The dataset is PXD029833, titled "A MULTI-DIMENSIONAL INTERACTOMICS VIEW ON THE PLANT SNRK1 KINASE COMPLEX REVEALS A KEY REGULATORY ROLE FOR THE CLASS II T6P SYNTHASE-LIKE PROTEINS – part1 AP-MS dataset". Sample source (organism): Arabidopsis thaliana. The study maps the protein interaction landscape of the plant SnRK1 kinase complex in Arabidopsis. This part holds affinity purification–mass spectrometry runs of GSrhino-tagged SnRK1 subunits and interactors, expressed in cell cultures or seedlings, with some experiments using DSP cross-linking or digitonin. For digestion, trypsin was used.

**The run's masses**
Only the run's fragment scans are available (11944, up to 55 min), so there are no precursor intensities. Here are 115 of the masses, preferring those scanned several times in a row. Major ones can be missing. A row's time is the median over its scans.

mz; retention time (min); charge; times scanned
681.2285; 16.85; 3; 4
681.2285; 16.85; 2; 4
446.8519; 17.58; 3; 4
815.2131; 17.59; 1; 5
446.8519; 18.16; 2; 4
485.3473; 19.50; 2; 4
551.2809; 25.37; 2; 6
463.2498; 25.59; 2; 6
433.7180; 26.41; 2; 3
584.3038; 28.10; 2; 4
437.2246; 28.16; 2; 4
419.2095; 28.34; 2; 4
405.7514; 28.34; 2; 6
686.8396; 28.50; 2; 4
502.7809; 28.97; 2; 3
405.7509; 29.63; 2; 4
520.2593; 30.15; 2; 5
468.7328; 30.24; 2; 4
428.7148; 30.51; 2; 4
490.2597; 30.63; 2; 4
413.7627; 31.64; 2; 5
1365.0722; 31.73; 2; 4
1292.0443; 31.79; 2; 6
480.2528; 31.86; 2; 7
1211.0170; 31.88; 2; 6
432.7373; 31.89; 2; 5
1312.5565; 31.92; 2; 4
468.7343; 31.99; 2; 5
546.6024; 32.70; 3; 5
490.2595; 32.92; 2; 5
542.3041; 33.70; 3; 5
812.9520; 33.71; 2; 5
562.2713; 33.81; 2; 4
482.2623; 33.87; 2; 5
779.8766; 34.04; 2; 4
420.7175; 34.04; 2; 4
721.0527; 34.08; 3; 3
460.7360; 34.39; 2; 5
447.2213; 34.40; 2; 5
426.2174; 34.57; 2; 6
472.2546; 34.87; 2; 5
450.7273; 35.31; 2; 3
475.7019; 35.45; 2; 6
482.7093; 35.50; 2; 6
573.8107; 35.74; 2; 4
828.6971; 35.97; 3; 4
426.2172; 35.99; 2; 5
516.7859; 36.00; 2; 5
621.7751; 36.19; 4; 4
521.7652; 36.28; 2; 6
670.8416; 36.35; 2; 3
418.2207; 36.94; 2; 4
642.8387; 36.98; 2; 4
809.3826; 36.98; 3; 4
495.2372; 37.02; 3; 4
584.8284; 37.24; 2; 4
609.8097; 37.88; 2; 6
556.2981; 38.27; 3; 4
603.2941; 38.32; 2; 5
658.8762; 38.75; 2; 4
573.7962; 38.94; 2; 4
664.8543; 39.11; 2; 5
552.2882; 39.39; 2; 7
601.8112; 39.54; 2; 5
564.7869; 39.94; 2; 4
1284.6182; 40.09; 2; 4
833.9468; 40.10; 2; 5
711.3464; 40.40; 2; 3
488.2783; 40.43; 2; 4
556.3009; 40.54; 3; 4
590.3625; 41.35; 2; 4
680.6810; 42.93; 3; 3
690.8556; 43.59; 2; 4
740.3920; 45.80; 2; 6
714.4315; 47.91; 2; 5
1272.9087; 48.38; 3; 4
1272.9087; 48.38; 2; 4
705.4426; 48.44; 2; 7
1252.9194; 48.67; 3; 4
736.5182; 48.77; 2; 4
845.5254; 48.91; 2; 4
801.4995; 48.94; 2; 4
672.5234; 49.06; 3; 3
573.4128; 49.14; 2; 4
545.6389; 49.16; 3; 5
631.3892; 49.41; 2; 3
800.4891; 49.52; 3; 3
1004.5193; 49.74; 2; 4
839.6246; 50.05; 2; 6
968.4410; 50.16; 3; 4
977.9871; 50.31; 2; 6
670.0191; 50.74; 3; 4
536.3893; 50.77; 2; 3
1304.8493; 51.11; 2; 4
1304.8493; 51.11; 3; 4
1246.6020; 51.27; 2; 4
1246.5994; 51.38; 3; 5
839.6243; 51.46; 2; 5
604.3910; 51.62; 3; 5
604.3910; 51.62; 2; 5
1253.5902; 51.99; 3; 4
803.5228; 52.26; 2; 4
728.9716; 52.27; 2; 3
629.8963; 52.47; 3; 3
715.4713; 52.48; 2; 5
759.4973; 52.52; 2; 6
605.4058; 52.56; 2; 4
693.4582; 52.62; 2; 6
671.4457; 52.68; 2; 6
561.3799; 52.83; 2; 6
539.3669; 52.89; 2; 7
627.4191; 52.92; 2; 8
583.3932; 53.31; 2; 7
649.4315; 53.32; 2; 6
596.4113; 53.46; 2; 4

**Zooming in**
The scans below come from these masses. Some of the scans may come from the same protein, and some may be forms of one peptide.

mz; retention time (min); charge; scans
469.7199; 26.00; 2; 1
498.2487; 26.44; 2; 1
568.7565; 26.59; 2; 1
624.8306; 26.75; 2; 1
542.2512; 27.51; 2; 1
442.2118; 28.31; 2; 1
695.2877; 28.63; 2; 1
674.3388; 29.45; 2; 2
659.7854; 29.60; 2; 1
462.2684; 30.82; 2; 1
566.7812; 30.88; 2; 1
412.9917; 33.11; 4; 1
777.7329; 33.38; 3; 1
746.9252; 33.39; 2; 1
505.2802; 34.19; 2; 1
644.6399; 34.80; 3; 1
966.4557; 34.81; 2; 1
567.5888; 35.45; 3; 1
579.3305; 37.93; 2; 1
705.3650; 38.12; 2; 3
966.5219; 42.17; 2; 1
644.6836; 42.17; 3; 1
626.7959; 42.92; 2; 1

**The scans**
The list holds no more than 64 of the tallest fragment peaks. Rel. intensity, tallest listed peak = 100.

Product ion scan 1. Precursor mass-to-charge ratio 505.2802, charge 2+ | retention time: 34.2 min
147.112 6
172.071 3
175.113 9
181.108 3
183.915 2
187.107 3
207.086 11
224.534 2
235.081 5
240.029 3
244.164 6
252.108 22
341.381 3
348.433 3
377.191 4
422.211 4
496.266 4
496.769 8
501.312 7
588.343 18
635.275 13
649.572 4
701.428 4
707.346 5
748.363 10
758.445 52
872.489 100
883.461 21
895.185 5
Likeliest peptide: HNGLSLVGGR
Estimated probability: 99%
From: Protein RRC1 (RRC1, Q9C5J3)
Peak labels:
872.489: y9
758.445: y8
252.108: b2
588.343: y6
496.769: prec-NH3 2+
501.312: y5
235.081: b2-NH3
701.428: y7
496.266: prec-H2O 2+
422.211: b4
172.071: int. NG

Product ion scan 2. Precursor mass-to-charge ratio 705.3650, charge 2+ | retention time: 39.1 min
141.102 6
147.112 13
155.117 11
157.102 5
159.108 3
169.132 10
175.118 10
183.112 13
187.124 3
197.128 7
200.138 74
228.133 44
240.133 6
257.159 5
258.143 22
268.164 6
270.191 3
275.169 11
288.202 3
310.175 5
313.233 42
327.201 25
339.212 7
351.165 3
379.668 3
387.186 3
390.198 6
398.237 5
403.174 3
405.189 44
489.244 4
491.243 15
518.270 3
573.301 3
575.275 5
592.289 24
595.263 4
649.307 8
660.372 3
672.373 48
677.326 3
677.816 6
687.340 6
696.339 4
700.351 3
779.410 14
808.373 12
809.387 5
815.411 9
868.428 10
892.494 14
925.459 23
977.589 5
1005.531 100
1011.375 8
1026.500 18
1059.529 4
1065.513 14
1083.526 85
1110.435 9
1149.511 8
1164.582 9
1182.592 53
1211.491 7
Likeliest peptide: NLVGTGYLTTDQK
Estimated probability: 99%
From: Small acidic protein-like domain-containing protein (C24_LOCUS15931, A0A5S9XLF1)
Peak labels:
1083.526: y10
200.138: a2
1182.592: y11
228.133: b2
327.201: b3
592.289: y5
925.459: y8
258.143: y2-NH3
1026.500: y9
491.243: y4
1065.513: y10-H2O
147.112: y1
275.169: y2
868.428: y7
1164.582: y11-H2O
390.198: y3
687.340: b7-H2O
310.175: b3-NH3
257.159: y2-H2O

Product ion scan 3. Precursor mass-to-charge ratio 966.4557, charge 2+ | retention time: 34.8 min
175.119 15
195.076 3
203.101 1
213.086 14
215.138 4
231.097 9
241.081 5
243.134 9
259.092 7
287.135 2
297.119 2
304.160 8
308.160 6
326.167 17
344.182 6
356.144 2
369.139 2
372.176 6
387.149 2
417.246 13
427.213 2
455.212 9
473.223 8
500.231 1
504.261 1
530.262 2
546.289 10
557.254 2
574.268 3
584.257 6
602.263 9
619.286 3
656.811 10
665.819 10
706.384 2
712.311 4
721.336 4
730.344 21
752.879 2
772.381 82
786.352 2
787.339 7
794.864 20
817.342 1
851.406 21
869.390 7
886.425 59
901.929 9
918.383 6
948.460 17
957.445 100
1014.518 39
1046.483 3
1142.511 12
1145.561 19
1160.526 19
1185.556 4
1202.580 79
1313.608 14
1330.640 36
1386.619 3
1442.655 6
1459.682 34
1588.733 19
Likeliest peptide: ETLEEQGMKNPEEIER
Estimated probability: 99%
From: Protein RRC1 (RRC1, Q9C5J3)
Peak labels:
957.445: prec-H2O 2+
772.381: y6
1202.580: y10
886.425: y7
1014.518: y8
1330.640: y11
1459.682: y12
851.406: y14 2+
730.344: y12 2+
794.864: y13 2+
1588.733: y13
1160.526: b10
1145.561: y9
326.167: b3-H2O
175.119: y1
1313.608: y11-NH3
213.086: b2-H2O
417.246: y3
1142.511: b10-H2O
546.289: y4
665.819: y11 2+
656.811: y11-H2O 2+
231.097: b2
243.134: int. LE
602.263: b5
901.929: y15 2+
455.212: b4-H2O
473.223: b4
304.160: y2
787.339: b7
869.390: y7-NH3
259.092: int. EE
344.182: b3
584.257: b5-H2O
918.383: b8
1442.655: y12-NH3
372.176: int. LEE
241.081: int. EE-H2O
721.336: y12-H2O 2+
1185.556: y10-NH3
712.311: b6-H2O
215.138: int. TL
1046.483: b9
574.268: a5
1386.619: b12
369.139: int. EEQ-H2O
786.352: y13-NH3 2+
387.149: int. EEQ
356.144: int. PEE
287.135: y2-NH3
203.101: a2
500.231: int. LEEQ

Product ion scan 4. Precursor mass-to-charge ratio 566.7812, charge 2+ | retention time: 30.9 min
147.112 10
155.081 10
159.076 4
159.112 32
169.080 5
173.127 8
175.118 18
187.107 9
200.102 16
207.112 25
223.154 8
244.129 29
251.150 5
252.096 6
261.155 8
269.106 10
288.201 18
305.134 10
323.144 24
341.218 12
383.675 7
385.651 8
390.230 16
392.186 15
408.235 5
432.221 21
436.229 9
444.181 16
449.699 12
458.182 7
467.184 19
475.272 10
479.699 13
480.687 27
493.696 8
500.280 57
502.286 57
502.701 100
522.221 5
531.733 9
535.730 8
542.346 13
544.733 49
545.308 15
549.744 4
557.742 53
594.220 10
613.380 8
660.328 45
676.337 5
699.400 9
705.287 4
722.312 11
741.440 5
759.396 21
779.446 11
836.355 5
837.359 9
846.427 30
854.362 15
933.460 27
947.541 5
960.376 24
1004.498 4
Likeliest peptide: GAASSVDLGNNK
Estimated probability: 99%
From: Zinc finger protein ZOP1 (ZOP1, Q7XA66)
Peak labels:
660.328: y6
846.427: y8
244.129: y2-NH3
933.460: y9
432.221: y4
759.396: y7
200.102: b3
545.308: y5
147.112: y1
261.155: y2
1004.498: y10

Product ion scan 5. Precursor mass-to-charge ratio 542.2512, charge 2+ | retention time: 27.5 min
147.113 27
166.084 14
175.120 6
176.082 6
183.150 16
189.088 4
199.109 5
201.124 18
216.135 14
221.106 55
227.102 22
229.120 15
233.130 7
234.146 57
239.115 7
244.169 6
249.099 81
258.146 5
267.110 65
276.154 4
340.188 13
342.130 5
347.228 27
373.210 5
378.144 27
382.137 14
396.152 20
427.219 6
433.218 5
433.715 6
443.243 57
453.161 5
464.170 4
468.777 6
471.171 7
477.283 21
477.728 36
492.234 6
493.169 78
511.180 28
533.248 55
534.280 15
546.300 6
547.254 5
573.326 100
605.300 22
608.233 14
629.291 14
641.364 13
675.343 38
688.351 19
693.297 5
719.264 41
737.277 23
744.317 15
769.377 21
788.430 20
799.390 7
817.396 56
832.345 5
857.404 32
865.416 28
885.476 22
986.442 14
Likeliest peptide: EHEDPEISK
Estimated probability: 99%
From: Small acidic protein-like domain-containing protein (C24_LOCUS15931, A0A5S9XLF1)
Peak labels:
573.326: y5
249.099: b2-H2O
493.169: b4-H2O
267.110: b2
234.146: y2
817.396: y7
533.248: prec-H2O 2+
719.264: b6-H2O
477.728: y8 2+
511.180: b4
378.144: b3-H2O
147.113: y1
347.228: y3
737.277: b6
227.102: int. PE
396.152: b3
688.351: y6
201.124: int. IS
608.233: b5
216.135: y2-H2O
382.137: int. HED
340.188: int. PEI
239.115: a2
799.390: y7-H2O
471.171: int. EDPE
427.219: int. PEIS
199.109: int. PE-CO
832.345: b7-H2O
342.130: int. EDP

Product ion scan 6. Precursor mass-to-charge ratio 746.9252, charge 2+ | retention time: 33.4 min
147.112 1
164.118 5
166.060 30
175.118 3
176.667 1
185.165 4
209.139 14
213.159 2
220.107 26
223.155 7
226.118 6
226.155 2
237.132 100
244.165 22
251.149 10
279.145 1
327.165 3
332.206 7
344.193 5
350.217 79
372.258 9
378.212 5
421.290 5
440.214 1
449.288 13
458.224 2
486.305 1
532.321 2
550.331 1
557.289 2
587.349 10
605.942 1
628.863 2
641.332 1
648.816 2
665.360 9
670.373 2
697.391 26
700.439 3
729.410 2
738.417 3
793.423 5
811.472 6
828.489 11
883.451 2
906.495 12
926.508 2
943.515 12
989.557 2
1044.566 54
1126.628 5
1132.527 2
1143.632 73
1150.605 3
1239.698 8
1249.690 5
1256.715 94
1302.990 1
Likeliest peptide: VHLVTDQLTNKPK
Estimated probability: 99%
From: U1 small nuclear ribonucleoprotein 70 kDa (RNU1, Q42404)
Peak labels:
237.132: b2
1256.715: y11
350.217: b3
1143.632: y10
1044.566: y9
697.391: y12 2+
244.165: y2
209.139: a2
449.288: b4
943.515: y8
906.495: b8
828.489: y7
587.349: y5
251.149: int. HL
665.360: b6
372.258: y3
1239.698: y11-NH3
223.155: int. HL-CO
332.206: b3-H2O
811.472: y7-NH3
793.423: b7
1249.690: b11
421.290: a4
344.193: int. TNK
185.165: int. LV-CO
700.439: y6
738.417: prec-NH3 2+
532.321: b5-H2O
226.155: y2-H2O
628.863: y11 2+
458.224: int. TDQL
213.159: int. LV
486.305: y4
550.331: b5
147.112: y1

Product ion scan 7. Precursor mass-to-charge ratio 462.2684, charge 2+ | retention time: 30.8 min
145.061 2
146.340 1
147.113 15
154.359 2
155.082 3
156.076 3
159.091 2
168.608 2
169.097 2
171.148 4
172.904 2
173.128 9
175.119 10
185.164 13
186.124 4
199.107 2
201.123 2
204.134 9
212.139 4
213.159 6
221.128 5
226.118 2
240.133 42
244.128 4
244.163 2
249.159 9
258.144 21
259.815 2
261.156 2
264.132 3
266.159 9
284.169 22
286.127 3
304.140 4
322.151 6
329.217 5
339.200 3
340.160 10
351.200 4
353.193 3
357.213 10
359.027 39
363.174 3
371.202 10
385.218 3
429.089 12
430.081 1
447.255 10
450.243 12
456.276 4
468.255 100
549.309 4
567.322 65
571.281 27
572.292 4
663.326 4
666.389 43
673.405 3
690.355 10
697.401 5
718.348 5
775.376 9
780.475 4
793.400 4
Likeliest peptide: GSLVVPSHK
Estimated probability: 99%
From: Ferredoxin C 2, chloroplastic (FDC2, Q9C7Y4)
Peak labels:
468.255: y4
567.322: y5
666.389: y6
240.133: b3-H2O
284.169: y2
258.144: b3
147.113: y1
185.164: int. LV-CO
450.243: y4-H2O
357.213: b4
371.202: y3
266.159: y2-H2O
173.128: int. SL-CO
213.159: int. LV
322.151: int. PSH
329.217: a4
549.309: y5-H2O
304.140: int. PSH-H2O
456.276: b5
339.200: b4-H2O
353.193: y3-H2O
201.123: int. SL
226.118: y4-NH3 2+
145.061: b2

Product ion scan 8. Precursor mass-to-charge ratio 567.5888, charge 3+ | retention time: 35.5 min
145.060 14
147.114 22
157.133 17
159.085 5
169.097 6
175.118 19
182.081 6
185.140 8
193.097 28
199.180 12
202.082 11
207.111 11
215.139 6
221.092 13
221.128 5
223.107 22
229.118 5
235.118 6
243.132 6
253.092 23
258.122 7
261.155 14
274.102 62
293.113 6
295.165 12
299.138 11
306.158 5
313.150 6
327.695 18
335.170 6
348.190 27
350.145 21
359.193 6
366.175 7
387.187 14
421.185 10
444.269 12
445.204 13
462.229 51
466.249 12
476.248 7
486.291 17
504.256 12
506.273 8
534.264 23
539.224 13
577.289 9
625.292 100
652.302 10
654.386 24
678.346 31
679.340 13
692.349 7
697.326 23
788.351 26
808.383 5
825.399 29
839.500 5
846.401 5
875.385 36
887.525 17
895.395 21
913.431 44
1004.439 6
Likeliest peptide: APHDLYESYYNSNK
Estimated probability: 99%
From: Endoplasmin homolog (HSP90-7, Q9STX5)
Peak labels:
625.292: y5
462.229: y4
875.385: y7
348.190: y3
788.351: y6
697.326: b6
534.264: b5
223.107: y4-NH3 2+
147.114: y1
350.145: int. PHD
895.395: b8-H2O
261.155: y2
445.204: y4-NH3
421.185: b4
506.273: a5
366.175: int. HDL
313.150: y5 2+
169.097: b2
1004.439: y8
306.158: b3

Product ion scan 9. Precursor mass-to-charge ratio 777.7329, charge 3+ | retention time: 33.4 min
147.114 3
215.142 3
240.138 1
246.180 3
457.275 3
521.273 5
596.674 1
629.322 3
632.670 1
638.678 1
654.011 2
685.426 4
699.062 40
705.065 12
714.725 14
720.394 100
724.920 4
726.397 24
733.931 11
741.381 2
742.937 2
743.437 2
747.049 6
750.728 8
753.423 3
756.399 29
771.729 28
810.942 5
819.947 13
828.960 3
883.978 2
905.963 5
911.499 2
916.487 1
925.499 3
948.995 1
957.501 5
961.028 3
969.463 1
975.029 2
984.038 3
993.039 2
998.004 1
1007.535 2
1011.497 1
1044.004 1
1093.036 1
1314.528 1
Likeliest peptide: no peptide assigned

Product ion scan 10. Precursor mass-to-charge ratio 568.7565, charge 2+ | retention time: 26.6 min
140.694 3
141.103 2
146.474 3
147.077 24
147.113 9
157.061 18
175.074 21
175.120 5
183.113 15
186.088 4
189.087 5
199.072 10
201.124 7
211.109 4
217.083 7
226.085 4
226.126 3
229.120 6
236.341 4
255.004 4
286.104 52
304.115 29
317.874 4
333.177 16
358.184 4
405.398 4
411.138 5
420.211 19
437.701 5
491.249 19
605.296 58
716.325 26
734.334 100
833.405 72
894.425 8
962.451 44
Likeliest peptide: SSEVENASGEK
Estimated probability: 99%
From: Peptidyl-prolyl cis-trans isomerase FKBP53 (FKBP53, Q93ZG9)
Peak labels:
734.334: y7
833.405: y8
605.296: y6
286.104: b3-H2O
962.451: y9
304.115: b3
716.325: y7-H2O
147.077: a2
175.074: b2
491.249: y5
420.211: y4
157.061: b2-H2O
333.177: y3
199.072: int. SE-H2O
147.113: y1
201.124: int. EV-CO
217.083: int. SE
229.120: int. EV
189.087: int. SE-CO
211.109: int. EV-H2O
186.088: int. NA

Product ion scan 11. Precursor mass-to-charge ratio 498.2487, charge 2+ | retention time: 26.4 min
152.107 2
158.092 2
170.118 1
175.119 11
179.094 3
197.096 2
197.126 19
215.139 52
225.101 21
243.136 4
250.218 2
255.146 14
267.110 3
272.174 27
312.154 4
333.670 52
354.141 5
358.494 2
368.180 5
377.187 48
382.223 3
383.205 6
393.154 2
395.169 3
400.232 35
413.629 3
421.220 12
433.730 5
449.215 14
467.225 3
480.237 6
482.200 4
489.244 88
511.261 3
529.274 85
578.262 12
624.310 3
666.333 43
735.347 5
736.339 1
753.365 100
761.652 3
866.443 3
Likeliest peptide: ELSHEQPR
Estimated probability: 99%
From: U1 small nuclear ribonucleoprotein 70 kDa (RNU1, Q42404)
Peak labels:
753.365: y6
489.244: prec-H2O 2+
529.274: y4
215.139: a2
333.670: y5 2+
377.187: y6 2+
666.333: y5
400.232: y3
272.174: y2
225.101: int. SH
449.215: b4-H2O
255.146: y2-NH3
578.262: b5-H2O
175.119: y1
383.205: y3-NH3
368.180: y6-H2O 2+
735.347: y6-H2O
354.141: int. SHE
433.730: y7 2+
482.200: int. SHEQ
312.154: b3-H2O
243.136: b2
866.443: y7
511.261: y4-H2O
267.110: int. HE
467.225: b4
382.223: y3-H2O
395.169: int. HEQ
158.092: y1-NH3
736.339: y6-NH3

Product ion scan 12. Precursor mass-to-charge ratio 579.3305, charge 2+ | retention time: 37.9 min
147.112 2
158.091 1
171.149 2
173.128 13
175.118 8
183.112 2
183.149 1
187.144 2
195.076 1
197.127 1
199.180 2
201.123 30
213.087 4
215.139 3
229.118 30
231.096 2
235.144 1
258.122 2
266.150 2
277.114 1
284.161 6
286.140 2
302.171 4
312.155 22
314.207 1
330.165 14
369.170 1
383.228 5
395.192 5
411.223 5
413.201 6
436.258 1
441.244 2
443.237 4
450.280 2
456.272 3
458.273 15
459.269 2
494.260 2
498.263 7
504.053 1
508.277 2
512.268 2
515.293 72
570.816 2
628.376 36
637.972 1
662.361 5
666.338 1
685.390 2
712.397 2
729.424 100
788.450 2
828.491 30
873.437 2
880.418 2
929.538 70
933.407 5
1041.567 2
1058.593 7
Likeliest peptide: VETVTLGPSVR
Estimated probability: 99%
From: Small ribosomal subunit protein uS11y (RPS14B, Q9CAX6)
Peak labels:
729.424: y7
515.293: y5
929.538: y9
628.376: y6
201.123: a2
229.118: b2
828.491: y8
312.155: b3-H2O
458.273: y4
330.165: b3
175.118: y1
498.263: y5-NH3
284.161: int. PSV
411.223: b4-H2O
302.171: a3
213.087: int. ET-H2O
215.139: int. TL
456.272: y9-H2O 2+
231.096: int. ET
441.244: y4-NH3
266.150: int. PSV-H2O
512.268: b5-H2O
187.144: int. TL-CO
570.816: prec-NH3 2+
712.397: y7-NH3
197.127: int. TL-H2O
314.207: int. VTL
158.091: y1-NH3

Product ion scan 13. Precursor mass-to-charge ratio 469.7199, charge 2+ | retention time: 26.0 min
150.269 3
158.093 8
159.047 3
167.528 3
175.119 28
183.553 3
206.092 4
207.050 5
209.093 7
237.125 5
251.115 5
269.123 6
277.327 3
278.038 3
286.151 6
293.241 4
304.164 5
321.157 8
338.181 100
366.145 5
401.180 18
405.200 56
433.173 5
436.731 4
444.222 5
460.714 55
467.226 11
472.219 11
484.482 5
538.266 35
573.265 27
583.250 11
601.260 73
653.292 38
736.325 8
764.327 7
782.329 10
Likeliest peptide: ERDAEYR
Estimated probability: 99%
From: U1 small nuclear ribonucleoprotein 70 kDa (RNU1, Q42404)
Peak labels:
338.181: y2
601.260: b5
405.200: y6 2+
460.714: prec-H2O 2+
653.292: y5
538.266: y4
175.119: y1
573.265: a5
401.180: b3
467.226: y3
583.250: b5-H2O
472.219: b4
158.093: y1-NH3
736.325: a6
321.157: y2-NH3
764.327: b6
286.151: b2
269.123: b2-NH3
444.222: a4

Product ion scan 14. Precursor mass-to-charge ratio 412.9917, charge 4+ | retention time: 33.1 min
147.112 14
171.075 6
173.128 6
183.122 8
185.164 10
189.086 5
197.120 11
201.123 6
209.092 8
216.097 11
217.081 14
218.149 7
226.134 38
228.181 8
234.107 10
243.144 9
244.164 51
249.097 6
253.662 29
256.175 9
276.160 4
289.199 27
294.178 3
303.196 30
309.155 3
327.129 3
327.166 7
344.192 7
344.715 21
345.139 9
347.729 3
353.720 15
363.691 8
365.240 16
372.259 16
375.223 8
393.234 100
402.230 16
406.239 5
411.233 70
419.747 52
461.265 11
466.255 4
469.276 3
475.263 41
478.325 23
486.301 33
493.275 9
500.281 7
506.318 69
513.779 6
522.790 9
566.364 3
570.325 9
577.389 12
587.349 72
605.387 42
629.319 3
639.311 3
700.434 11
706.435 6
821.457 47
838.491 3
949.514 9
Compared with scan 6, the neutral mass is about 156.10 Da heavier. The peaks in common include scan 6's y1, y2, y3, y4, y5 and y6. Moved by the same mass: scan 6's b2 to 393.234 (b3 here), b3 to 506.318 (b4 here), b4 to 605.387 (b5 here), b5 to 706.435 (b6 here), b6 to 821.457 (b7 here).
Likeliest peptide: RVHLVTDQLTNKPK
Estimated probability: 99%
From: U1 small nuclear ribonucleoprotein 70 kDa (RNU1, Q42404)
Peak labels:
393.234: b3
587.349: y5
411.233: b7 2+
506.318: b4
244.164: y2
821.457: b7
605.387: b5
475.263: b8 2+
486.301: y4
303.196: b5 2+
253.662: b4 2+
478.325: a4
344.715: b6-H2O 2+
372.259: y3
365.240: a3
402.230: b7-H2O 2+
353.720: b6 2+
217.081: int. TD
147.112: y1
577.389: a5
216.097: int. TN
700.434: y6
197.120: b3 2+
243.144: int. NK
522.790: y9 2+
949.514: b8
345.139: int. TDQ
256.175: b2
570.325: y5-NH3
375.223: b3-H2O
228.181: a2
344.192: int. TNK
201.123: int. VT
513.779: y9-H2O 2+
173.128: int. VT-CO
706.435: b6
189.086: int. TD-CO
406.239: y7-NH3 2+
466.255: b8-H2O 2+
294.178: y5 2+
327.129: int. TDQ-H2O

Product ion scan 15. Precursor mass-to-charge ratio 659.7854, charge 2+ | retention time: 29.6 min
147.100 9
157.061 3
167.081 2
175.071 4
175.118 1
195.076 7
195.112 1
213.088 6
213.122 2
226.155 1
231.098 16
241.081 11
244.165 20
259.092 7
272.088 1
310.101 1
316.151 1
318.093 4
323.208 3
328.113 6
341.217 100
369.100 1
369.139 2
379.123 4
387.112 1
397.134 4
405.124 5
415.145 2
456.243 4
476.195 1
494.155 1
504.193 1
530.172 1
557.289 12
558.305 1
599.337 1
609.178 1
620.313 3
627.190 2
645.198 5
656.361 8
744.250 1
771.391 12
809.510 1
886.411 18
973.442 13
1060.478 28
Likeliest peptide: EESSDDVTDPPK
Estimated probability: 99%
From: Endoplasmin homolog (HSP90-7, Q9STX5)
Peak labels:
341.217: y3
1060.478: y10
244.165: y2
886.411: y8
231.098: a2
973.442: y9
771.391: y7
557.289: y5
241.081: b2-H2O
656.361: y6
259.092: b2
328.113: b3-H2O
213.088: int. DP
645.198: b6-H2O
405.124: int. SSDD
318.093: int. SDD
456.243: y4
175.071: int. SS
157.061: int. SS-H2O
323.208: y3-H2O
415.145: b4-H2O
530.172: b5-H2O
226.155: y2-H2O
195.112: int. PP
316.151: int. DVT

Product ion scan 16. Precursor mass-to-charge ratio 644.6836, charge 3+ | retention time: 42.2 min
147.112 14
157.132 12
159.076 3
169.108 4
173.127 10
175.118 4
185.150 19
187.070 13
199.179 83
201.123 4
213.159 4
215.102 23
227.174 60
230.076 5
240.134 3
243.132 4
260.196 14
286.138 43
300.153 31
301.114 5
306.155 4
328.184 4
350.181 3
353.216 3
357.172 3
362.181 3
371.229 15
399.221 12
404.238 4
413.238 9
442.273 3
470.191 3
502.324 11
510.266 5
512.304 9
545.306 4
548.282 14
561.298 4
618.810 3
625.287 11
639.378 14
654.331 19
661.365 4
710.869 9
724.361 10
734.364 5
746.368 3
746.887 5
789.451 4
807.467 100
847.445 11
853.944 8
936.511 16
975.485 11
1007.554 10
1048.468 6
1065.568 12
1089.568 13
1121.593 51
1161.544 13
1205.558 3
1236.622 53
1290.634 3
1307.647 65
Likeliest peptide: LLVDAIADGGAEPAHLEIK
Estimated probability: 99%
From: Probable proteasome inhibitor (At3g53970, Q9M330)
Peak labels:
807.467: y7
199.179: a2
1307.647: y13
227.174: b2
1236.622: y12
1121.593: y11
286.138: int. VDA
300.153: int. DAI
215.102: int. VD
654.331: y13 2+
936.511: y8
371.229: y3-H2O
548.282: int. PAHLE
147.112: y1
260.196: y2
639.378: y5
187.070: int. DA
399.221: int. LVDA
502.324: y4
1007.554: y9
512.304: b5
710.869: y14 2+
301.114: int. ADGG
230.076: int. DGG
561.298: y11 2+
243.132: int. LE
328.184: int. LVD
661.365: int. PAHLEI
789.451: y7-H2O
404.238: y7 2+
306.155: int. PAH
213.159: int. LV
1290.634: y13-NH3
159.076: int. DA-CO
618.810: y12 2+

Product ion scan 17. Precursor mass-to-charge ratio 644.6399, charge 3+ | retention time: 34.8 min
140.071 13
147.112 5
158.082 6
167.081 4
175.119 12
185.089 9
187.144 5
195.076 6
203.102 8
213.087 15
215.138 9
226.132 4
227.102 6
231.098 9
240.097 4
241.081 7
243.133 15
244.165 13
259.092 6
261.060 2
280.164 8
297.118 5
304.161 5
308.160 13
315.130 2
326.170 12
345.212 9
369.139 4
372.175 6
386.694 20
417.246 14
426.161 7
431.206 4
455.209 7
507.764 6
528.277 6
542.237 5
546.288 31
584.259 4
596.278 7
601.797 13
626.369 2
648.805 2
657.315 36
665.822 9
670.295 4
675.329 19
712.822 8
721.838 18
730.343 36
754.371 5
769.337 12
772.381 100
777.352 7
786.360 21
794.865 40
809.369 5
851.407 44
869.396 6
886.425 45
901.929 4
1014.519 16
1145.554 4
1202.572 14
The same neutral mass as scan 3, in a different charge state and at about the same time. Recurring here: that scan's y8, y9, y10, y11 2+, y12 2+, y13 2+, y14 2+ and y15 2+.
Likeliest peptide: ETLEEQGMKNPEEIER
Estimated probability: 99%
From: Protein RRC1 (RRC1, Q9C5J3)
Peak labels:
772.381: y6
886.425: y7
851.407: y14 2+
794.865: y13 2+
730.343: y12 2+
657.315: y5-H2O
546.288: y4
386.694: y6 2+
675.329: y5
721.838: y12-NH3 2+
1014.519: y8
213.087: b2-H2O
243.133: int. LE
417.246: y3
1202.572: y10
601.797: y10 2+
769.337: b7-H2O
326.170: b3-H2O
175.119: y1
665.822: y11 2+
215.138: int. TL
231.098: b2
203.102: a2
241.081: int. EE-H2O
455.209: b4-H2O
259.092: int. EE
507.764: y8 2+
869.396: y7-NH3
227.102: int. PE
528.277: y4-H2O
372.175: int. LEE
304.161: y2
297.118: int. EQG-H2O
754.371: y6-H2O
187.144: int. TL-CO
584.259: b5-H2O
431.206: int. GMKN
1145.554: y9
901.929: y15 2+
315.130: int. EQG

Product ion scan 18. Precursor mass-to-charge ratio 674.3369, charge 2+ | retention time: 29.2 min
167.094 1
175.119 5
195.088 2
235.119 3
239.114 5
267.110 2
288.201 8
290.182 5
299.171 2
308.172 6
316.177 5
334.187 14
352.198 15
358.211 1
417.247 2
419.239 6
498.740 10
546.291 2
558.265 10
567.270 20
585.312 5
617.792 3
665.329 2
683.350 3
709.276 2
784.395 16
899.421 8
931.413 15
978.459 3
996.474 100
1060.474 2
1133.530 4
Likeliest peptide: ITHPDTHEELR
Estimated probability: 99%
From: Eukaryotic translation initiation factor 4G (EIF4G, Q76E23)
Peak labels:
996.474: y8
567.270: y9 2+
784.395: y6
352.198: b3
931.413: b8
334.187: b3-H2O
558.265: y9-H2O 2+
498.740: y8 2+
899.421: y7
288.201: y2
239.114: int. TH
175.119: y1
1133.530: y9
978.459: y8-H2O
617.792: y10 2+
235.119: int. HP
683.350: y5
267.110: int. HE
665.329: b6
546.291: y4
417.247: y3
709.276: int. PDTHEE
1060.474: b9

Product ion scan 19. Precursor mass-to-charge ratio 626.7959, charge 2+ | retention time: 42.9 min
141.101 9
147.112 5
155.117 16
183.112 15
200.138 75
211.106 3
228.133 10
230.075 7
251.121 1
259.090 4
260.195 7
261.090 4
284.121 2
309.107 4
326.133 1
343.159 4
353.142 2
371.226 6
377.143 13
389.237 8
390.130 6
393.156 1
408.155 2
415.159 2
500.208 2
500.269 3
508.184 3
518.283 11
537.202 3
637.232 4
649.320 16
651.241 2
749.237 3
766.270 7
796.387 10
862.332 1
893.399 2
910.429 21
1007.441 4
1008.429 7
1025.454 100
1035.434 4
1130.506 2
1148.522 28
Likeliest peptide: NIDNFMEELK
Estimated probability: 99%
From: Protein RRC1 (RRC1, Q9C5J3)
Peak labels:
1025.454: y8
200.138: a2
910.429: y7
649.320: y5
377.143: int. DNF
518.283: y4
796.387: y6
228.133: b2
389.237: y3
260.195: y2
230.075: int. DN
1008.429: y8-NH3
371.226: y3-H2O
390.130: int. MEE
147.112: y1
343.159: b3
259.090: int. EE
1007.441: y8-H2O
261.090: int. ME
500.269: y4-H2O
508.184: int. DNFM
211.106: b2-NH3
537.202: int. FMEE
408.155: int. FME
893.399: y7-NH3
326.133: b3-NH3
393.156: int. NFM

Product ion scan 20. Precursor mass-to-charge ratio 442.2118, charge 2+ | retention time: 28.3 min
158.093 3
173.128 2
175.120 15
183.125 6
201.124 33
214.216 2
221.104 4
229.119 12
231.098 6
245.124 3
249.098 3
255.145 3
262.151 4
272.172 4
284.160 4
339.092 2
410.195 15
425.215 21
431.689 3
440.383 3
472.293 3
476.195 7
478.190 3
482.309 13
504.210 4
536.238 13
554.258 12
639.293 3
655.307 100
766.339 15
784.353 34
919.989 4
Likeliest peptide: VETEYSR
Estimated probability: 99%
From: Small acidic protein-like domain-containing protein (C24_LOCUS15931, A0A5S9XLF1)
Peak labels:
655.307: y5
784.353: y6
201.124: a2
425.215: y3
175.120: y1
766.339: y6-H2O
554.258: y4
229.119: b2
231.098: int. ET
262.151: y2
158.093: y1-NH3
245.124: y2-NH3

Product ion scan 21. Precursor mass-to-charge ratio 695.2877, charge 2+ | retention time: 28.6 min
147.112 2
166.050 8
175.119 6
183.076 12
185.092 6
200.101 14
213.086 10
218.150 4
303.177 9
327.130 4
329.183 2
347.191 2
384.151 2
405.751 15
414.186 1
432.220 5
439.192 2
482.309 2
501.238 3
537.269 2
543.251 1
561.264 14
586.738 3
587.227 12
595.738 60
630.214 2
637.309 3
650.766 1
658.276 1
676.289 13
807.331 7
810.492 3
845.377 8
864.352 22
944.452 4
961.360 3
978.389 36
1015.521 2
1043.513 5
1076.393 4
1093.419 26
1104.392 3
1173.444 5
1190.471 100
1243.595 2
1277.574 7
Likeliest peptide: AQPDNGMDEEQR
Estimated probability: 99%
From: Protein RRC1 (RRC1, Q9C5J3)
Peak labels:
1190.471: y10
595.738: y10 2+
978.389: y8
1093.419: y9
864.352: y7
561.264: y4
200.101: b2
676.289: y5
587.227: y10-NH3 2+
183.076: b2-NH3
213.086: int. PD
303.177: y2
807.331: y6
175.119: y1
185.092: int. PD-CO
432.220: y3
1173.444: y10-NH3
327.130: int. PDN
1076.393: y9-NH3
961.360: y8-NH3
586.738: y10-H2O 2+
384.151: int. PDNG
650.766: y11-H2O 2+
543.251: y4-H2O
658.276: y5-H2O

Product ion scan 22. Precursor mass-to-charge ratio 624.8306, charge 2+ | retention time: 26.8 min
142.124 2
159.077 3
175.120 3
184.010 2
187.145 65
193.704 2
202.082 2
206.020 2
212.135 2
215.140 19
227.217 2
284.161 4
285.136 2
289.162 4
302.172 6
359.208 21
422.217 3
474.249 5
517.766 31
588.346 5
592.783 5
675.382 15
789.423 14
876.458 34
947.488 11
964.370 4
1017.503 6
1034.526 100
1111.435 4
Likeliest peptide: TISASNSTKPSR
Estimated probability: 99%
From: PB1 domain-containing protein (AN1_LOCUS7164, A0A654EQW2)
Peak labels:
1034.526: y10
187.145: a2
876.458: y8
517.766: y10 2+
359.208: y3
215.140: b2
675.382: y6
789.423: y7
947.488: y9
1017.503: y10-NH3
302.172: b3
588.346: y5
474.249: y9 2+
284.161: b3-H2O
175.120: y1
159.077: int. SA
202.082: int. SN

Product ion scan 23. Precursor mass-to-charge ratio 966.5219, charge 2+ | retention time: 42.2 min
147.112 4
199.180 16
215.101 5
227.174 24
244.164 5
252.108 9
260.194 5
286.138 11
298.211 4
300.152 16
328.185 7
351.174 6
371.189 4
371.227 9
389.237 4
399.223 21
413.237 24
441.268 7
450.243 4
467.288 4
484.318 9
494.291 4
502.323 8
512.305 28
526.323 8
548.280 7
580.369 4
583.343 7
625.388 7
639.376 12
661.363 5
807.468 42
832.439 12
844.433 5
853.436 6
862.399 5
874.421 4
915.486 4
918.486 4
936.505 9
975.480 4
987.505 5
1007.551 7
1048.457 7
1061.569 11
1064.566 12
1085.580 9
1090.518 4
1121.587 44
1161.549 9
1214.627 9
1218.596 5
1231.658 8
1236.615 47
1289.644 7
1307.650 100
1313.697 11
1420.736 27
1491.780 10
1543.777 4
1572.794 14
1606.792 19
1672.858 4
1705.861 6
Same neutral mass as scan 16, in a different charge state and at about the same time. The peaks in common include scan 16's y4, y5, y7, y8, y9, y11, y12 and y13.
Likeliest peptide: LLVDAIADGGAEPAHLEIK
Estimated probability: 99%
From: Probable proteasome inhibitor (At3g53970, Q9M330)
Peak labels:
1307.650: y13
1236.615: y12
1121.587: y11
807.468: y7
512.305: b5
1420.736: y14
227.174: b2
399.223: int. LVDA
1606.792: y16
199.180: a2
300.152: int. DAI
1064.566: y10
639.376: y5
286.138: int. VDA
1491.780: y15
936.505: y8
371.227: y3-H2O
502.323: y4
441.268: b4
1007.551: y9
328.185: int. LVD
625.388: b6
548.280: int. PAHLE
1289.644: y13-H2O
853.436: y17 2+
1705.861: y17
1218.596: y12-H2O
260.194: y2
844.433: y17-H2O 2+
661.363: int. PAHLEI
215.101: int. VD
389.237: y3
371.189: int. DAIA
147.112: y1
494.291: b5-H2O
1672.858: b17

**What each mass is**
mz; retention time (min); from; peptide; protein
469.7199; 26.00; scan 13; ERDAEYR; RNU1
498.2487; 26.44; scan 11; ELSHEQPR; RNU1
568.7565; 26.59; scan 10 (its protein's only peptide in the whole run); SSEVENASGEK; FKBP53 (rests on one peptide)
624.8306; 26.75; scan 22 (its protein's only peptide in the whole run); TISASNSTKPSR; PB1 domain-containing protein (A0A654EQW2) (rests on one peptide)
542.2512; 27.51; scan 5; EHEDPEISK; Small acidic protein-like domain-containing protein (A0A5S9XLF1)
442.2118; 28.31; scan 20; VETEYSR; Small acidic protein-like domain-containing protein (A0A5S9XLF1)
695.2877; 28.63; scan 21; AQPDNGMDEEQR; RRC1
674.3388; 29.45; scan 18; ITHPDTHEELR; EIF4G
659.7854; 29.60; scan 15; EESSDDVTDPPK; HSP90-7
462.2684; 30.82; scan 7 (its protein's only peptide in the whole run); GSLVVPSHK; FDC2 (rests on one peptide)
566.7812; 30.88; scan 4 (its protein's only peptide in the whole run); GAASSVDLGNNK; ZOP1 (rests on one peptide)
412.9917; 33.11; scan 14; RVHLVTDQLTNKPK; RNU1
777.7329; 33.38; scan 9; unknown; -
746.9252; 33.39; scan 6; VHLVTDQLTNKPK; RNU1
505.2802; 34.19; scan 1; HNGLSLVGGR; RRC1
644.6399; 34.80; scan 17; ETLEEQGMKNPEEIER; RRC1
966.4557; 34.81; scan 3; ETLEEQGMKNPEEIER; RRC1
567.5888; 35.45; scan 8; APHDLYESYYNSNK; HSP90-7
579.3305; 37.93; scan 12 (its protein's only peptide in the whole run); VETVTLGPSVR; RPS14B (rests on one peptide)
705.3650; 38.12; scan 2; NLVGTGYLTTDQK; Small acidic protein-like domain-containing protein (A0A5S9XLF1)
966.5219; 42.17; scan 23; LLVDAIADGGAEPAHLEIK; At3g53970
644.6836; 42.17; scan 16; LLVDAIADGGAEPAHLEIK; At3g53970
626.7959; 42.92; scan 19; NIDNFMEELK; RRC1

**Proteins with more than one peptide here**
- Scans 1, 3, 17, 19 and 21: 4 peptides of Protein RRC1 (RRC1, Q9C5J3). These scans cover residues 121-130, 645-654, 785-796 and 811-826 of its 946 residues.
- Scans 2, 5 and 20: 3 peptides of Small acidic protein-like domain-containing protein (C24_LOCUS15931, A0A5S9XLF1). These scans cover residues 183-189, 252-260 and 336-348 of its 436 residues.
- Scans 6, 11, 13 and 14: 4 peptides of U1 small nuclear ribonucleoprotein 70 kDa (RNU1, Q42404). These scans cover residues 166-179, 280-287 and 370-376 of its 427 residues.
- Scans 8 and 15: 2 peptides of Endoplasmin homolog (HSP90-7, Q9STX5). These scans cover residues 31-42 and 400-413 of its 823 residues.